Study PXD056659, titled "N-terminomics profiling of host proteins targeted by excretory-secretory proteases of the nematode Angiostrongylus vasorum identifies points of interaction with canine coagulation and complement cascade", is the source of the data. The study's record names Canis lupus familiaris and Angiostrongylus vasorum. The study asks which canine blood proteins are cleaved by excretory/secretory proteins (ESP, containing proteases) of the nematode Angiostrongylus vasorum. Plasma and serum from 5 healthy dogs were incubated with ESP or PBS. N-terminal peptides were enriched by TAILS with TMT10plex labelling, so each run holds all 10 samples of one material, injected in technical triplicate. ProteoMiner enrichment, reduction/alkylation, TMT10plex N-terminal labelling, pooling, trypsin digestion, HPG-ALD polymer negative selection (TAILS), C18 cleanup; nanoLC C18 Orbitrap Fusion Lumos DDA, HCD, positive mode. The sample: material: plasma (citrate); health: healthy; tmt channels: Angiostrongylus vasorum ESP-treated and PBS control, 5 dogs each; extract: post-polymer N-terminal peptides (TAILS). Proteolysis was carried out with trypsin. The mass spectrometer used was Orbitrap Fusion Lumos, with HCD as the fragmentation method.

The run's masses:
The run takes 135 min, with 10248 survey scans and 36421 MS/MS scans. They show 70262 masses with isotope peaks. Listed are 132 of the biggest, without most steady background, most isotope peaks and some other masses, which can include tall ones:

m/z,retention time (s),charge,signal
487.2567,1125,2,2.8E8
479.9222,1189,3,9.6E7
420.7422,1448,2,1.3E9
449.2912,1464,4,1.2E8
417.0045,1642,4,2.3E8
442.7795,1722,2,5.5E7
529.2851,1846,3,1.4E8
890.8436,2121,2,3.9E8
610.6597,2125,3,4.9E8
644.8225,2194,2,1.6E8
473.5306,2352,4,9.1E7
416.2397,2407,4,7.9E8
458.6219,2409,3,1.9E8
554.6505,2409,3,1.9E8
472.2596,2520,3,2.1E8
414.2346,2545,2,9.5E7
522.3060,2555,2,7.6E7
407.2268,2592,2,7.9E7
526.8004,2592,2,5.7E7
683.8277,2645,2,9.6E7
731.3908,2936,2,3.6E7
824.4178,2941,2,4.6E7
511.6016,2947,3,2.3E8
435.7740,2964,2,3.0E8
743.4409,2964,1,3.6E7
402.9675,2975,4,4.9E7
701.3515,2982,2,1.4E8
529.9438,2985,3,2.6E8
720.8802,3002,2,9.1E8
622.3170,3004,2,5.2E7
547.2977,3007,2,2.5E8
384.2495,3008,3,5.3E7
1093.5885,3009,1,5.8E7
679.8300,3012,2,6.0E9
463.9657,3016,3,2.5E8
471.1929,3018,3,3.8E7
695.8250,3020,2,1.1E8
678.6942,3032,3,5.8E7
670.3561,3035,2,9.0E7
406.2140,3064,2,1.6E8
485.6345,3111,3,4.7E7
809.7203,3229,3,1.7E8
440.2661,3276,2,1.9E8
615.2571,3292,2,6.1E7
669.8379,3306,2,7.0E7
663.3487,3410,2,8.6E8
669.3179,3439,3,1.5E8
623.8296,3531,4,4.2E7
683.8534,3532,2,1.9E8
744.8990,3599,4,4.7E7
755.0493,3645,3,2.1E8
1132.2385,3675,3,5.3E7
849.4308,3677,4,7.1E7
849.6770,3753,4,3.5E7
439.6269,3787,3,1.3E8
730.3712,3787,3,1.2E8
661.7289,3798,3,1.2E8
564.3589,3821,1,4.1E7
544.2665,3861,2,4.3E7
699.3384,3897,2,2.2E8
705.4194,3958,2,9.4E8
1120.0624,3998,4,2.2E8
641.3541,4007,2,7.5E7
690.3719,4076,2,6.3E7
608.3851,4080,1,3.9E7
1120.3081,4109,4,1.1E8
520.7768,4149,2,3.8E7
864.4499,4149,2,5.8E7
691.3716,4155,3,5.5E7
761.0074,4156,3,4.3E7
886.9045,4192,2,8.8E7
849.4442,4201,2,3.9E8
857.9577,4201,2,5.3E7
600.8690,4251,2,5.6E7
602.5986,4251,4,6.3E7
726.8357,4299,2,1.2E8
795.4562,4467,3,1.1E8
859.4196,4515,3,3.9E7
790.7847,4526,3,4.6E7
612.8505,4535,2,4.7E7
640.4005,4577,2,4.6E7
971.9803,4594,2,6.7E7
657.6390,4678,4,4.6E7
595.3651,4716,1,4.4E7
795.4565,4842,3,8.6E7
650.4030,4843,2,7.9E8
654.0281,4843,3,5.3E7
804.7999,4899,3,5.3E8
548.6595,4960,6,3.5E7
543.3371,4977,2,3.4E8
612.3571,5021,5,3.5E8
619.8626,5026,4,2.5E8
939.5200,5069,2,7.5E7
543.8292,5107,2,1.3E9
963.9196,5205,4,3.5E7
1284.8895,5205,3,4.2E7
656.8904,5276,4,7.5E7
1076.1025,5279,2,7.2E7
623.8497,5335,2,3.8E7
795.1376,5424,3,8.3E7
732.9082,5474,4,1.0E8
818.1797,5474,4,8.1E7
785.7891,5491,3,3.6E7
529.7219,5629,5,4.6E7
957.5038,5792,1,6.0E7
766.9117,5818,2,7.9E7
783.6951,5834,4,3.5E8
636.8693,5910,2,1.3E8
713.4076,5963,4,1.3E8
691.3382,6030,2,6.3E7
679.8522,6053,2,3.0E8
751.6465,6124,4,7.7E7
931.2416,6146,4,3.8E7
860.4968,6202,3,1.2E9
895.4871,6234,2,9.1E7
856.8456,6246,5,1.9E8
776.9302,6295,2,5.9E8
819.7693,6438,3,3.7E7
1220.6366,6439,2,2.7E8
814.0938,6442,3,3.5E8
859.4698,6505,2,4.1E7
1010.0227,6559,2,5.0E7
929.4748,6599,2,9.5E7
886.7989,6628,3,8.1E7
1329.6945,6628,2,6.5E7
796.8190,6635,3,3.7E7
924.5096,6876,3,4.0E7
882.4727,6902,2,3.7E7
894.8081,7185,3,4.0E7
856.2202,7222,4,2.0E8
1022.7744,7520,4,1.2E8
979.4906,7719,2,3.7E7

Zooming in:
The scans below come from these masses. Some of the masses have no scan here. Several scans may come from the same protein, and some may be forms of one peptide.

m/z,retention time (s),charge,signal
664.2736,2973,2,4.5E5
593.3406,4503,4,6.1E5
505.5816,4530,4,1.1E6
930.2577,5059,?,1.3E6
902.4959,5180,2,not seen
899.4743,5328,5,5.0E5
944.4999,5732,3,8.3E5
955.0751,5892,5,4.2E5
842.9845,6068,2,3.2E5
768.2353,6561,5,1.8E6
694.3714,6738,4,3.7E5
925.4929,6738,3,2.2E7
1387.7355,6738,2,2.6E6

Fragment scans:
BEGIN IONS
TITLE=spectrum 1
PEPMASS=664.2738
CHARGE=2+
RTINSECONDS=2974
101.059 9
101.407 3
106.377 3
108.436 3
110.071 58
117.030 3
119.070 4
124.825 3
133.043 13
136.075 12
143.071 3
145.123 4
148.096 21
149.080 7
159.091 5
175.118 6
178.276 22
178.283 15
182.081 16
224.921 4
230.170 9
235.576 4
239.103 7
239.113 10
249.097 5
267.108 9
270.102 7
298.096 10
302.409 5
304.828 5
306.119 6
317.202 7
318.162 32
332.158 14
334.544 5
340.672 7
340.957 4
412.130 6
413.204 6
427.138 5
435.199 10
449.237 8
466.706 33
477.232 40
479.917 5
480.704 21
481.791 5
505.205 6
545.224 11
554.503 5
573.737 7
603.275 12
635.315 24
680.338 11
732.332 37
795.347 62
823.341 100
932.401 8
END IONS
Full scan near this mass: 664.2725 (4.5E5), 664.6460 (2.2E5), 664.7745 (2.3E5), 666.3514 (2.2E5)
Proposed sequence: [+229.1629]-SC[+57.0215]WC[+57.0215]HEGY 95%
Source protein: Coagulation factor VII (F7, A0A8I3S489, Canis lupus)
Ion assignments: 823.341 -> b4 | 795.347 -> a4 | 110.071 -> Imm-H | 477.232 -> b2 | 635.315 -> a3 | 480.704 -> b5++ | 182.081 -> y1 | 133.043 -> Imm-C(cam) | 136.075 -> Imm-Y | 545.224 -> b6++ | 298.096 -> internal-C[+57.0215]H | 239.113 -> internal-HE-CO | 267.108 -> internal-HE | 230.170 -> cleaved tag | 449.237 -> a2 | 239.103 -> y2 | 317.202 -> b1 | 270.102 -> internal-C[+57.0215]H-CO | 573.737 -> b7++ | 505.205 -> y4 | 249.097 -> internal-HE-H2O | 159.091 -> Imm-W | 427.138 -> internal-C[+57.0215]HE

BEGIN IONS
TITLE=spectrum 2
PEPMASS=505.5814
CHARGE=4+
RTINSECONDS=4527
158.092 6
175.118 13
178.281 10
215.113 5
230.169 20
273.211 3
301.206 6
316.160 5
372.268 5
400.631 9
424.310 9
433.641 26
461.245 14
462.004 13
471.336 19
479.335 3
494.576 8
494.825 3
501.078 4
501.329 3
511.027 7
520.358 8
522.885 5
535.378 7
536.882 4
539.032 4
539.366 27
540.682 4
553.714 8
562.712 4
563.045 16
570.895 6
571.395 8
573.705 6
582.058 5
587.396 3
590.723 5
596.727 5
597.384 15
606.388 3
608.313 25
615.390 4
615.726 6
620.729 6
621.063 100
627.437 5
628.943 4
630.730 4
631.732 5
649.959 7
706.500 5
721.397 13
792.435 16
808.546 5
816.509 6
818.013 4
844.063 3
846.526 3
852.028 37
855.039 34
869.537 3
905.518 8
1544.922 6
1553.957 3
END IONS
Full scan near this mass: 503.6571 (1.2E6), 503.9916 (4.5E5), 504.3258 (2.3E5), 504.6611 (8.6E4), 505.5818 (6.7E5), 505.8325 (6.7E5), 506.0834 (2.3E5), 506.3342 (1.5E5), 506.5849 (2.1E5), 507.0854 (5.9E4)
Proposed sequence: [+229.1629]-AVK[+229.1629]K[+229.1629]IAIFGATGR 99%
Source protein: Biliverdin reductase B (BLVRB, A0A8C0SBH4, Canis lupus)
Ion assignments: 539.366 -> b9+++ | 433.641 -> b6+++ | 608.313 -> y6 | 230.169 -> cleaved tag | 471.336 -> b7+++ | 792.435 -> y8 | 563.045 -> b10+++ | 461.245 -> y5 | 721.397 -> y7 | 175.118 -> y1 | 520.358 -> b8+++ | 905.518 -> y9 | 649.959 -> b6++ | 158.092 -> y1-NH3 | 301.206 -> b1 | 573.705 -> y12+++ | 808.546 -> b9++ | 215.113 -> y2-NH3 | 706.500 -> b7++ | 596.727 -> b11+++ | 372.268 -> b4+++ | 316.160 -> y3-NH3 | 540.682 -> y11+++ | 501.078 -> precursor-H2O++++ | 501.329 -> precursor-NH3++++ | 844.063 -> b10++ | 273.211 -> a1

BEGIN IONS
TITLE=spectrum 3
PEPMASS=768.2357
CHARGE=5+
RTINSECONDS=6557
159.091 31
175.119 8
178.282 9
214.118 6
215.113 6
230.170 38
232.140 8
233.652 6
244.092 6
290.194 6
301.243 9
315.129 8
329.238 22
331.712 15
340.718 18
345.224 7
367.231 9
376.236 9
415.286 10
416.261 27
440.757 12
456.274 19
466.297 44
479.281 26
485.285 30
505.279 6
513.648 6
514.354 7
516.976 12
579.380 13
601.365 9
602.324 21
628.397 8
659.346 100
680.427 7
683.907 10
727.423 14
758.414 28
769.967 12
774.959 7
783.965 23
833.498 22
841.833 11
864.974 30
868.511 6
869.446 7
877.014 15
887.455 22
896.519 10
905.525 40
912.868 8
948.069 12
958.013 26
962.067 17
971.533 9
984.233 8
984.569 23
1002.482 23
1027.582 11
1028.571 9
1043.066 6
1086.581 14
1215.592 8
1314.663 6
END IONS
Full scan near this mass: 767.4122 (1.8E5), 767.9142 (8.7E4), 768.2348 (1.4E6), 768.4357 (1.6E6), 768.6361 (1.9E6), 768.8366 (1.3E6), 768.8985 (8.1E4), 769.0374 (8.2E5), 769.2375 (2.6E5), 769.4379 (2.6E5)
Proposed sequence: [+229.1629]-VHLTAEEK[+229.1629]SLVSGLWGK[+229.1629]VNVDEVGGEALGR 99%
Source protein: Hemoglobin subunit beta (HBB, P60524, Canis lupus) (or a close relative)
Ion assignments: 659.346 -> y7 | 466.297 -> b2 | 905.525 -> b13++ | 230.170 -> cleaved tag | 159.091 -> Imm-W | 864.974 -> y15++ | 485.285 -> b9+++ | 758.414 -> y8 | 416.261 -> y4 | 958.013 -> y16++ | 984.569 -> b21+++ isotope | 783.965 -> b10++ | 1002.482 -> y10 | 887.455 -> y9 | 329.238 -> b1 | 833.498 -> b11++ | 602.324 -> y6 | 456.274 -> b8+++ | 340.718 -> b4++ | 962.067 -> b14++ | 877.014 -> b12++ | 331.712 -> b4-H2O++ | 727.423 -> b9++ | 1086.581 -> y19++ | 579.380 -> b3 | 440.757 -> b6++ | 841.833 -> b17+++ | 896.519 -> b13-H2O++ | 415.286 -> internal-GK[+229.1629] | 683.907 -> b8++ | 601.365 -> internal-WGK[+229.1629] | 301.243 -> a1 | 376.236 -> b5++ | 367.231 -> b5-H2O++ | 1215.592 -> y12 | 315.129 -> internal-GGEA | 628.397 -> internal-GK[+229.1629]VN | 232.140 -> y2 | 912.868 -> b19+++ | 175.119 -> y1 | 984.233 -> b21+++ | 869.446 -> y9-H2O | 345.224 -> y3 | 680.427 -> b4 | 774.959 -> b10-H2O++ | 514.354 -> internal-GK[+229.1629]V | 1043.066 -> y18++ | 505.279 -> b7++ | 214.118 -> internal-VN | 290.194 -> b3++ | 215.113 -> y2-NH3 | 244.092 -> internal-GGE | 233.652 -> b2++ | 1314.663 -> y13

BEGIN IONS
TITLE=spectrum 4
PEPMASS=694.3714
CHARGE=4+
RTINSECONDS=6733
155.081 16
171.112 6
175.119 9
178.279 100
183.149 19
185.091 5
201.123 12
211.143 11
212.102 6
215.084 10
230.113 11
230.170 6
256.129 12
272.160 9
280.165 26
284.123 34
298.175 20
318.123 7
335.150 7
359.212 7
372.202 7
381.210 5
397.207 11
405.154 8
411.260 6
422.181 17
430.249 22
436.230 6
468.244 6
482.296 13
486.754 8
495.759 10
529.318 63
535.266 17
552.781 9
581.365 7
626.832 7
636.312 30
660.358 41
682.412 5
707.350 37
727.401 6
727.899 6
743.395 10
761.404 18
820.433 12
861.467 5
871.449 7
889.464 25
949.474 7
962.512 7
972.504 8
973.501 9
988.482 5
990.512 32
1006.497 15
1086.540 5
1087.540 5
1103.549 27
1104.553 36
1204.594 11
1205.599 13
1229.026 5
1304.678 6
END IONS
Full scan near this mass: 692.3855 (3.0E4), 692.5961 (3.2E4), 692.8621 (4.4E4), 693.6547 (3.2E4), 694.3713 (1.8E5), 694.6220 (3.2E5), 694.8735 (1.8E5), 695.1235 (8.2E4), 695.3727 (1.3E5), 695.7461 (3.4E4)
Proposed sequence: [+229.1629]-EAVMTQTPLSLAVTPGELATISC[+57.0215]R 99%
Source protein: Ig-like domain-containing protein (A0A8C0SLK7, Canis lupus)
Ion assignments: 529.318 -> b3 | 660.358 -> b4 | 707.350 -> y6 | 1104.553 -> y10 isotope | 284.123 -> internal-PGE | 990.512 -> b7 | 636.312 -> y5 | 1103.549 -> y10 | 280.165 -> internal-PLS-H2O | 889.464 -> b6 | 430.249 -> b2 | 298.175 -> internal-PLS | 183.149 -> internal-PL-CO | 761.404 -> b5 | 422.181 -> y3 | 535.266 -> y4 | 155.081 -> internal-PG | 1006.497 -> y9 | 1205.599 -> y11 isotope | 482.296 -> internal-PLSLA | 256.129 -> internal-TPG | 201.123 -> internal-LS | 820.433 -> y7 | 211.143 -> internal-PL | 397.207 -> internal-PGEL | 230.113 -> internal-TQ | 1204.594 -> y11 | 743.395 -> b5-H2O | 272.160 -> internal-SLA | 175.119 -> y1 | 973.501 -> b7-H2O isotope | 405.154 -> y3-NH3 | 972.504 -> b7-H2O | 359.212 -> b1 | 581.365 -> internal-PLSLAV | 871.449 -> b6-H2O | 949.474 -> y8 | 962.512 -> a7 | 318.123 -> y2-NH3 | 335.150 -> y2 | 171.112 -> internal-AV | 411.260 -> internal-PLSL | 212.102 -> internal-TQ-H2O | 230.170 -> cleaved tag | 468.244 -> internal-PGELA | 861.467 -> a6 | 988.482 -> y9-H2O

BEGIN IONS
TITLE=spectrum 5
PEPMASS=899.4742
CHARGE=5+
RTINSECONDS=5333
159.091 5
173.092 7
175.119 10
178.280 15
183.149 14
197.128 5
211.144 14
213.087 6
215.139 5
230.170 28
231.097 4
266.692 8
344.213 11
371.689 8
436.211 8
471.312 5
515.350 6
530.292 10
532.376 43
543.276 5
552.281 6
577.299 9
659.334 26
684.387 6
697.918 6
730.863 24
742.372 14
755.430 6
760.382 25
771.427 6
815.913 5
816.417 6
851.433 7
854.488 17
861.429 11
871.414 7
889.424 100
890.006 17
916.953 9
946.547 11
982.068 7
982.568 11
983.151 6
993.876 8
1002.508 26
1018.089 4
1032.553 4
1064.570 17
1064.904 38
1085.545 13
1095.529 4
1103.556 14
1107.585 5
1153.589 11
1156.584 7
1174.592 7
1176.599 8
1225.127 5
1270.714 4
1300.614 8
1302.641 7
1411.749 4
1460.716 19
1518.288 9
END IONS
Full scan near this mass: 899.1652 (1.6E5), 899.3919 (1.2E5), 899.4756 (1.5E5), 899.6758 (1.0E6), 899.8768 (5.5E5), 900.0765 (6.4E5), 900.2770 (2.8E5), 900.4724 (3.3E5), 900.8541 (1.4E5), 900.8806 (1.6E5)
Proposed sequence: [+229.1629]-NWETEITAQPDGGK[+229.1629]AENC[+57.0215]AALAGAANGK[+229.1629]WFDK[+229.1629]R 99%
Source protein: C-type lectin domain family 3 member B (CLEC3B, A0A8C0N269, Canis lupus)
Ion assignments: 889.424 -> b5 | 532.376 -> y2 | 1064.904 -> y24+++ isotope | 230.170 -> cleaved tag | 659.334 -> b3 | 1002.508 -> b6 | 760.382 -> b4 | 854.488 -> y11++ | 890.006 -> y12++ | 1064.570 -> y24+++ | 1103.556 -> b7 | 742.372 -> b4-H2O | 1085.545 -> b7-H2O | 946.547 -> y13++ | 982.568 -> y14++ isotope | 861.429 -> a5 | 344.213 -> b1 | 530.292 -> b2 | 175.119 -> y1 | 993.876 -> y22+++ | 266.692 -> y2++ | 1156.584 -> b8-H2O | 982.068 -> y14++ | 871.414 -> b5-H2O | 1174.592 -> b8 | 173.092 -> internal-TA | 1302.641 -> b9 | 213.087 -> internal-PD | 515.350 -> y2-NH3 | 684.387 -> internal-PDGGK[+229.1629] | 697.918 -> y7++ | 197.128 -> internal-IT-H2O | 215.139 -> internal-IT | 159.091 -> Imm-W | 231.097 -> internal-ET

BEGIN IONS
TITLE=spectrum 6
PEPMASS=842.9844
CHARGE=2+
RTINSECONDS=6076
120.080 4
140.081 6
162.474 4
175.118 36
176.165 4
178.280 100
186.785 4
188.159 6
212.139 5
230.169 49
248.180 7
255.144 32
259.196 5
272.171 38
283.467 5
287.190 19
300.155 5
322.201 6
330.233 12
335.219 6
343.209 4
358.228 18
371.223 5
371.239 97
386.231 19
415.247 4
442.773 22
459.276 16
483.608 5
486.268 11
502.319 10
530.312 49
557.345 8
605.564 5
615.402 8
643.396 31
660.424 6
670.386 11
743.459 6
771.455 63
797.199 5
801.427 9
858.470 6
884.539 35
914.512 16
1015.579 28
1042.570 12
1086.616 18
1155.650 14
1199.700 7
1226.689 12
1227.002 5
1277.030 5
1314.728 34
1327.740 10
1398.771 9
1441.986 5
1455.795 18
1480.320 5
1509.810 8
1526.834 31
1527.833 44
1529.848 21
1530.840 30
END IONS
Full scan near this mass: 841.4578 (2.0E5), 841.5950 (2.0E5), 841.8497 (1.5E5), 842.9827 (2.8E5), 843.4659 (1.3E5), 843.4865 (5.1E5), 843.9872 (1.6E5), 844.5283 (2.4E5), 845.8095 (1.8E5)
Proposed sequence: [+229.1629]-GATALQLMAIDVPR 99%
Source protein: Coagulation factor VII (F7, A0A8I3S489, Canis lupus)
Ion assignments: 371.239 -> y3 | 771.455 -> b6 | 230.169 -> cleaved tag | 530.312 -> b4 | 272.171 -> y2 | 175.118 -> y1 | 884.539 -> b7 | 1314.728 -> b11 | 255.144 -> y2-NH3 | 643.396 -> b5 | 1015.579 -> b8 | 287.190 -> b1 | 358.228 -> b2 | 1086.616 -> b9 | 914.512 -> y8 | 459.276 -> b3 | 1155.650 -> y10 | 1226.689 -> y11 | 330.233 -> a2 | 1042.570 -> y9 | 670.386 -> y6 | 486.268 -> y4 | 1327.740 -> y12 | 502.319 -> a4 | 801.427 -> y7 | 1398.771 -> y13 | 615.402 -> a5 | 1199.700 -> b10 | 743.459 -> a6 | 259.196 -> a1 | 300.155 -> internal-AID

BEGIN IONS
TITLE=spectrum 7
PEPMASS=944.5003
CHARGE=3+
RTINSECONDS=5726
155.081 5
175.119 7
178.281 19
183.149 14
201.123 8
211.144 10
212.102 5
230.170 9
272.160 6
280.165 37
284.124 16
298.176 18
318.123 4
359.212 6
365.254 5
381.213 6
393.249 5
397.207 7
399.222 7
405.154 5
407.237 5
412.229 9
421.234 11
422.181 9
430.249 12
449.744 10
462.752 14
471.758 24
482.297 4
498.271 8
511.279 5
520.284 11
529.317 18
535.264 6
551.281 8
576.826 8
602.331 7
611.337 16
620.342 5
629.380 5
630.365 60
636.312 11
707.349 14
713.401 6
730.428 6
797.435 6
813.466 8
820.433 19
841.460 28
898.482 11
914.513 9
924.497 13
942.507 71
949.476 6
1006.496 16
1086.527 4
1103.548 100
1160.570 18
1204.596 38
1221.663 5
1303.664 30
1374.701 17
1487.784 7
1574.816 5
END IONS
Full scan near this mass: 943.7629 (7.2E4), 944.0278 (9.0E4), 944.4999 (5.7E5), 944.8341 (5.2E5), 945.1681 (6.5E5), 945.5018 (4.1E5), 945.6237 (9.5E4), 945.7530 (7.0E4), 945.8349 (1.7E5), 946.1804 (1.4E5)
Compared with scan 4, this peptide measures about 57.02 Da heavier. Recurring here: that scan's y4, y5, y6, y7, y8, y9, y10 and y11.
Proposed sequence: [+229.1629]-GEAVMTQTPLSLAVTPGELATISC[+57.0215]R 98%
Source protein: Ig-like domain-containing protein (A0A8C0SLK7, Canis lupus)
Ion assignments: 1103.548 -> y10 | 1204.596 -> y11 | 280.165 -> internal-PLS-H2O | 1303.664 -> y12 | 820.433 -> y7 | 298.176 -> internal-PLS | 1374.701 -> y13 | 284.124 -> internal-PGE | 1006.496 -> y9 | 707.349 -> y6 | 636.312 -> y5 | 422.181 -> y3 | 230.170 -> cleaved tag | 399.222 -> internal-TPLS | 397.207 -> internal-PGEL | 1487.784 -> y14 | 175.119 -> y1 | 949.476 -> y8 | 272.160 -> internal-SLA | 535.264 -> y4 | 1574.816 -> y15 | 405.154 -> y3-NH3 | 1086.527 -> y10-NH3 | 482.297 -> internal-PLSLA | 318.123 -> y2-NH3

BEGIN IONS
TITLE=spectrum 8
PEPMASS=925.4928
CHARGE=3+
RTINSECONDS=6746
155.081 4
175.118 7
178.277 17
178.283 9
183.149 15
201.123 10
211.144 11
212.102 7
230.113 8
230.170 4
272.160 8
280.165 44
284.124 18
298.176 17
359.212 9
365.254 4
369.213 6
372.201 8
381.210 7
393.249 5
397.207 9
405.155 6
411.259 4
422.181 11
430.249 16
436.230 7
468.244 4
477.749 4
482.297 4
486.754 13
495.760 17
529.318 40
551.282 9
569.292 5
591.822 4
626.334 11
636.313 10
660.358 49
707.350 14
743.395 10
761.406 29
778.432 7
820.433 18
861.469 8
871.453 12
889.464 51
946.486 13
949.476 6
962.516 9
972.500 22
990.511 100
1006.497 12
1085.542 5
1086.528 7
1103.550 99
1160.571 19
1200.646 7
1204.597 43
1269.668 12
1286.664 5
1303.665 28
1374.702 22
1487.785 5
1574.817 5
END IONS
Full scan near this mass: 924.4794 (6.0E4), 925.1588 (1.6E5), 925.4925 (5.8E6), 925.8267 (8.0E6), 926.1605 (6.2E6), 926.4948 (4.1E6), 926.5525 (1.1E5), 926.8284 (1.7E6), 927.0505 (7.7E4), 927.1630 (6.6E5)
Same neutral mass as scan 4, in a different charge state and at about the same time. Shared peaks include that scan's y3, y5, y6, y7, y8, y9, y10 and y11.
Proposed sequence: [+229.1629]-EAVMTQTPLSLAVTPGELATISC[+57.0215]R 99%
Source protein: Ig-like domain-containing protein (A0A8C0SLK7, Canis lupus)
Ion assignments: 990.511 -> b7 | 1103.550 -> y10 | 889.464 -> b6 | 660.358 -> b4 | 280.165 -> internal-PLS-H2O | 1204.597 -> y11 | 529.318 -> b3 | 761.406 -> b5 | 1303.665 -> y12 | 1374.702 -> y13 | 972.500 -> b7-H2O | 284.124 -> internal-PGE | 820.433 -> y7 | 298.176 -> internal-PLS | 430.249 -> b2 | 183.149 -> internal-PL-CO | 707.350 -> y6 | 871.453 -> b6-H2O | 1006.497 -> y9 | 1269.668 -> b10-H2O | 422.181 -> y3 | 211.144 -> internal-PL | 201.123 -> internal-LS | 743.395 -> b5-H2O | 636.313 -> y5 | 962.516 -> a7 | 397.207 -> internal-PGEL | 359.212 -> b1 | 861.469 -> a6 | 272.160 -> internal-SLA | 230.113 -> internal-TQ | 1086.528 -> y10-NH3 | 212.102 -> internal-TQ-H2O | 1200.646 -> b9 | 175.118 -> y1 | 405.155 -> y3-NH3 | 949.476 -> y8 | 369.213 -> internal-AVTP | 1574.817 -> y15 | 1085.542 -> y10-H2O | 569.292 -> internal-PGELAT | 1487.785 -> y14 | 468.244 -> internal-PGELA | 482.297 -> internal-PLSLA | 230.170 -> cleaved tag | 155.081 -> internal-PG | 411.259 -> internal-PLSL

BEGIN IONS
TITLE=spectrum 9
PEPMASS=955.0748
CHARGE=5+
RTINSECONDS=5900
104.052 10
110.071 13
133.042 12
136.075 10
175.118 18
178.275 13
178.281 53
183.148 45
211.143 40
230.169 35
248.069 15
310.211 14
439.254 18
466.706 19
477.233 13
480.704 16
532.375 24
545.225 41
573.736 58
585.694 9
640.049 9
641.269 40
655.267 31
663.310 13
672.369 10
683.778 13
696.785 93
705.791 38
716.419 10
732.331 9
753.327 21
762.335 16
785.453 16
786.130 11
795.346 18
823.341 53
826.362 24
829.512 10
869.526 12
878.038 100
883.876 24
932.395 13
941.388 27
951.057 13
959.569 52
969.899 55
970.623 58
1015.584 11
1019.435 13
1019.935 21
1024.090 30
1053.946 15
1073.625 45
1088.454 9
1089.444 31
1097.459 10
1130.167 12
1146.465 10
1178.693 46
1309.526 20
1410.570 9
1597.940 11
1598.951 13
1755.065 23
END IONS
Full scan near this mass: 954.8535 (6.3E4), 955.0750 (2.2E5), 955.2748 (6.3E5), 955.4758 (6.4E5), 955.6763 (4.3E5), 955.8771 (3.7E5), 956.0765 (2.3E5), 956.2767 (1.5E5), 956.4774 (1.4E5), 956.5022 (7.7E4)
Against scan 1, the neutral mass is about 3443.80 Da heavier. Shared peaks include scan 1's b2, b4, b5++, b6++ and b7++.
Proposed sequence: [+229.1629]-SC[+57.0215]WC[+57.0215]HEGYTLQDDGVSC[+57.0215]MPIVEYPC[+57.0215]GK[+229.1629]IPVLEK[+229.1629]R 99%
Source protein: Coagulation factor VII (F7, A0A8I3S489, Canis lupus)
Ion assignments: 878.038 -> y11++ | 696.785 -> b9-H2O++ | 573.736 -> b7++ | 970.623 -> y6 | 969.899 -> b14++ | 823.341 -> b4 | 959.569 -> y12++ | 1178.693 -> y16++ | 1073.625 -> y14++ | 183.148 -> internal-PI-CO | 545.225 -> b6++ | 211.143 -> internal-PI | 705.791 -> b9++ | 230.169 -> cleaved tag | 1089.444 -> b6 | 655.267 -> b8++ | 1024.090 -> y13++ | 941.388 -> b13++ | 826.362 -> b11++ | 532.375 -> y2 | 883.876 -> b12++ | 1755.065 -> y11 | 1019.935 -> b15++ isotope | 753.327 -> b10-H2O++ | 1309.526 -> b8 | 795.346 -> a4 | 439.254 -> internal-PIVE | 175.118 -> y1 | 480.704 -> b5++ | 785.453 -> internal-PC[+57.0215]GK[+229.1629]I | 762.335 -> b10++ | 1053.946 -> b16-H2O++ | 248.069 -> internal-SC[+57.0215] | 310.211 -> internal-PIV | 951.057 -> y12-NH3++ | 1019.435 -> b15++ | 663.310 -> b3 | 110.071 -> Imm-H | 477.233 -> b2 | 869.526 -> y11-NH3++ | 133.042 -> Imm-C(cam) | 1130.167 -> y15++ | 786.130 -> y16+++ | 1015.584 -> y13-NH3++ | 136.075 -> Imm-Y | 672.369 -> internal-PC[+57.0215]GK[+229.1629] | 1146.465 -> b7 | 104.052 -> Imm-M | 829.512 -> y10++ | 1410.570 -> b9 | 585.694 -> y11+++ | 640.049 -> y12+++

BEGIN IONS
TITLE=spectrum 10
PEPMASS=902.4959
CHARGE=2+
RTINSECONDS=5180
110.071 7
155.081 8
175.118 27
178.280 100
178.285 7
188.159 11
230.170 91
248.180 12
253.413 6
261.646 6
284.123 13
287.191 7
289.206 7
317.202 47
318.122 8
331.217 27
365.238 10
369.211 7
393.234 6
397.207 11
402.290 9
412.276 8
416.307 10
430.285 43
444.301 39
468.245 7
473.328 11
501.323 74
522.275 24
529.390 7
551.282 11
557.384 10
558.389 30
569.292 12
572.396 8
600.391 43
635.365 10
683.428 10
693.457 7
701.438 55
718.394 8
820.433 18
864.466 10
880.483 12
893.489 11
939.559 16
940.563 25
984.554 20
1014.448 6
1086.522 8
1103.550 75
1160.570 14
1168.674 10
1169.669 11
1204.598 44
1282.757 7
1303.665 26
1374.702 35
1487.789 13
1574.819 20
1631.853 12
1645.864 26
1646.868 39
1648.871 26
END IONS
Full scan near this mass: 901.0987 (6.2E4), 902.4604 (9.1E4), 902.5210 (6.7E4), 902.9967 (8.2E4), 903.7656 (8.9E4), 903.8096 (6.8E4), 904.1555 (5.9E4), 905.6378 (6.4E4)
Compared with scan 4, this peptide measures about 970.48 Da lighter. The peaks in common include scan 4's y1, y7, y10 and y11.
Proposed sequence: [+229.1629]-SLAVTPGELATISC[+57.0215]R 99%
Source protein: Ig-like domain-containing protein (A0A8C0SLK7, Canis lupus)
Ion assignments: 230.170 -> cleaved tag | 1103.550 -> y10 | 501.323 -> b3 | 701.438 -> b5 | 317.202 -> b1 | 1204.598 -> y11 | 430.285 -> b2 | 600.391 -> b4 | 1374.702 -> y13 | 175.118 -> y1 | 1303.665 -> y12 | 984.554 -> b8 | 820.433 -> y7 | 284.123 -> internal-PGE | 1487.789 -> y14 | 569.292 -> internal-PGELAT | 473.328 -> a3 | 397.207 -> internal-PGEL | 1169.669 -> b10 isotope | 893.489 -> precursor-H2O++ | 683.428 -> b5-H2O | 1168.674 -> b10 | 402.290 -> a2 | 318.122 -> y2-NH3 | 155.081 -> internal-PG | 1086.522 -> y10-NH3 | 412.276 -> b2-H2O | 572.396 -> a4 | 289.206 -> a1 | 468.245 -> internal-PGELA | 369.211 -> internal-AVTP

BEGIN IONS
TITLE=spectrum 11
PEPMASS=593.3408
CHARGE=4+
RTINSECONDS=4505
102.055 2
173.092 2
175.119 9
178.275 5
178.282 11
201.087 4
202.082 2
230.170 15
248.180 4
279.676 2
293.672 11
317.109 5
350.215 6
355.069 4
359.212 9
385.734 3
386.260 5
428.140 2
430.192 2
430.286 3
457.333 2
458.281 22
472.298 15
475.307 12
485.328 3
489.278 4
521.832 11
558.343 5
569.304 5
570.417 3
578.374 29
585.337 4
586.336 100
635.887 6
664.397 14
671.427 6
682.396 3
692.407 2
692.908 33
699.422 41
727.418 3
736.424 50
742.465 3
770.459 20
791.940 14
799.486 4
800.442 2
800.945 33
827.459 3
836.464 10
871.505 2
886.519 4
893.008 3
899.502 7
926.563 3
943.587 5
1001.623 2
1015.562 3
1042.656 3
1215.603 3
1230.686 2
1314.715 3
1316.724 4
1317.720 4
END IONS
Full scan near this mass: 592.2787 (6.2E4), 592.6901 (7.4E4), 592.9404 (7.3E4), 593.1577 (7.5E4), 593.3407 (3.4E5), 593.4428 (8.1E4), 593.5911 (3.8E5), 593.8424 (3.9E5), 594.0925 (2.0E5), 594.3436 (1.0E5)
Proposed sequence: [+229.1629]-EVQLAESGGDLVK[+229.1629]PGGSLR 75%
Ion assignments: 586.336 -> b3 | 736.424 -> y13++ | 699.422 -> b4 | 800.945 -> y14++ | 692.908 -> y12++ | 578.374 -> y9++ | 458.281 -> b2 | 770.459 -> b5 | 230.170 -> cleaved tag | 472.298 -> y7++ | 791.940 -> y14-H2O++ | 664.397 -> y11++ | 521.832 -> y8++ | 836.464 -> y15++ | 359.212 -> b1 | 175.119 -> y1 | 899.502 -> b6 | 635.887 -> y10++ | 671.427 -> a4 | 558.343 -> a3 | 943.587 -> y7 | 317.109 -> internal-SGGD | 201.087 -> internal-AE | 489.278 -> y5 | 570.417 -> internal-LVK[+229.1629] | 430.286 -> a2 | 827.459 -> y15-H2O++ | 926.563 -> y7-NH3 | 1215.603 -> b10 | 727.418 -> y13-H2O++ | 742.465 -> a5 | 682.396 -> b4-NH3 | 1042.656 -> y8 | 893.008 -> b13++ | 457.333 -> internal-VK[+229.1629] | 102.055 -> Imm-E | 871.505 -> a6 | 173.092 -> internal-AE-CO | 202.082 -> internal-SGG

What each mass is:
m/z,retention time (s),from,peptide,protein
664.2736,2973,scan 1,[+229.1629]-SC[+57.0215]WC[+57.0215]HEGY,Coagulation factor VII (A0A8I3S489)
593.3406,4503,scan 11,[+229.1629]-EVQLAESGGDLVK[+229.1629]PGGSLR (uncertain),-
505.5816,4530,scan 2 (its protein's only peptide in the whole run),[+229.1629]-AVK[+229.1629]K[+229.1629]IAIFGATGR,BLVRB (rests on one peptide)
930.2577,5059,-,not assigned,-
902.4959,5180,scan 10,[+229.1629]-SLAVTPGELATISC[+57.0215]R,Ig-like domain-containing protein (A0A8C0SLK7)
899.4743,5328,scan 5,[+229.1629]-NWETEITAQPDGGK[+229.1629]AENC[+57.0215]AALAGAANGK[+229.1629]WFDK[+229.1629]R,CLEC3B
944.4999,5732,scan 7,[+229.1629]-GEAVMTQTPLSLAVTPGELATISC[+57.0215]R,Ig-like domain-containing protein (A0A8C0SLK7)
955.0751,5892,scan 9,[+229.1629]-SC[+57.0215]WC[+57.0215]HEGYTLQDDGVSC[+57.0215]MPIVEYPC[+57.0215]GK[+229.1629]IPVLEK[+229.1629]R,Coagulation factor VII (A0A8I3S489)
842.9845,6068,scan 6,[+229.1629]-GATALQLMAIDVPR,Coagulation factor VII (A0A8I3S489)
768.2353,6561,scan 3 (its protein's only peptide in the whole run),[+229.1629]-VHLTAEEK[+229.1629]SLVSGLWGK[+229.1629]VNVDEVGGEALGR,HBB (or a close relative) (rests on one peptide)
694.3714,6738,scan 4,[+229.1629]-EAVMTQTPLSLAVTPGELATISC[+57.0215]R,Ig-like domain-containing protein (A0A8C0SLK7)
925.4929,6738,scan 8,[+229.1629]-EAVMTQTPLSLAVTPGELATISC[+57.0215]R,Ig-like domain-containing protein (A0A8C0SLK7)
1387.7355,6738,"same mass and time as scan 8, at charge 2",[+229.1629]-EAVMTQTPLSLAVTPGELATISC[+57.0215]R,Ig-like domain-containing protein (A0A8C0SLK7)

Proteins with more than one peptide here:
- Scans 1, 6 and 9: 3 peptides of Coagulation factor VII (F7, A0A8I3S489, Canis lupus). These scans cover residues 155-188 and 335-348 of its 450 residues.
- Scans 4, 7, 8 and 10: 3 peptides of Ig-like domain-containing protein (A0A8C0SLK7, Canis lupus). These scans cover residues 20-44 of its 162 residues.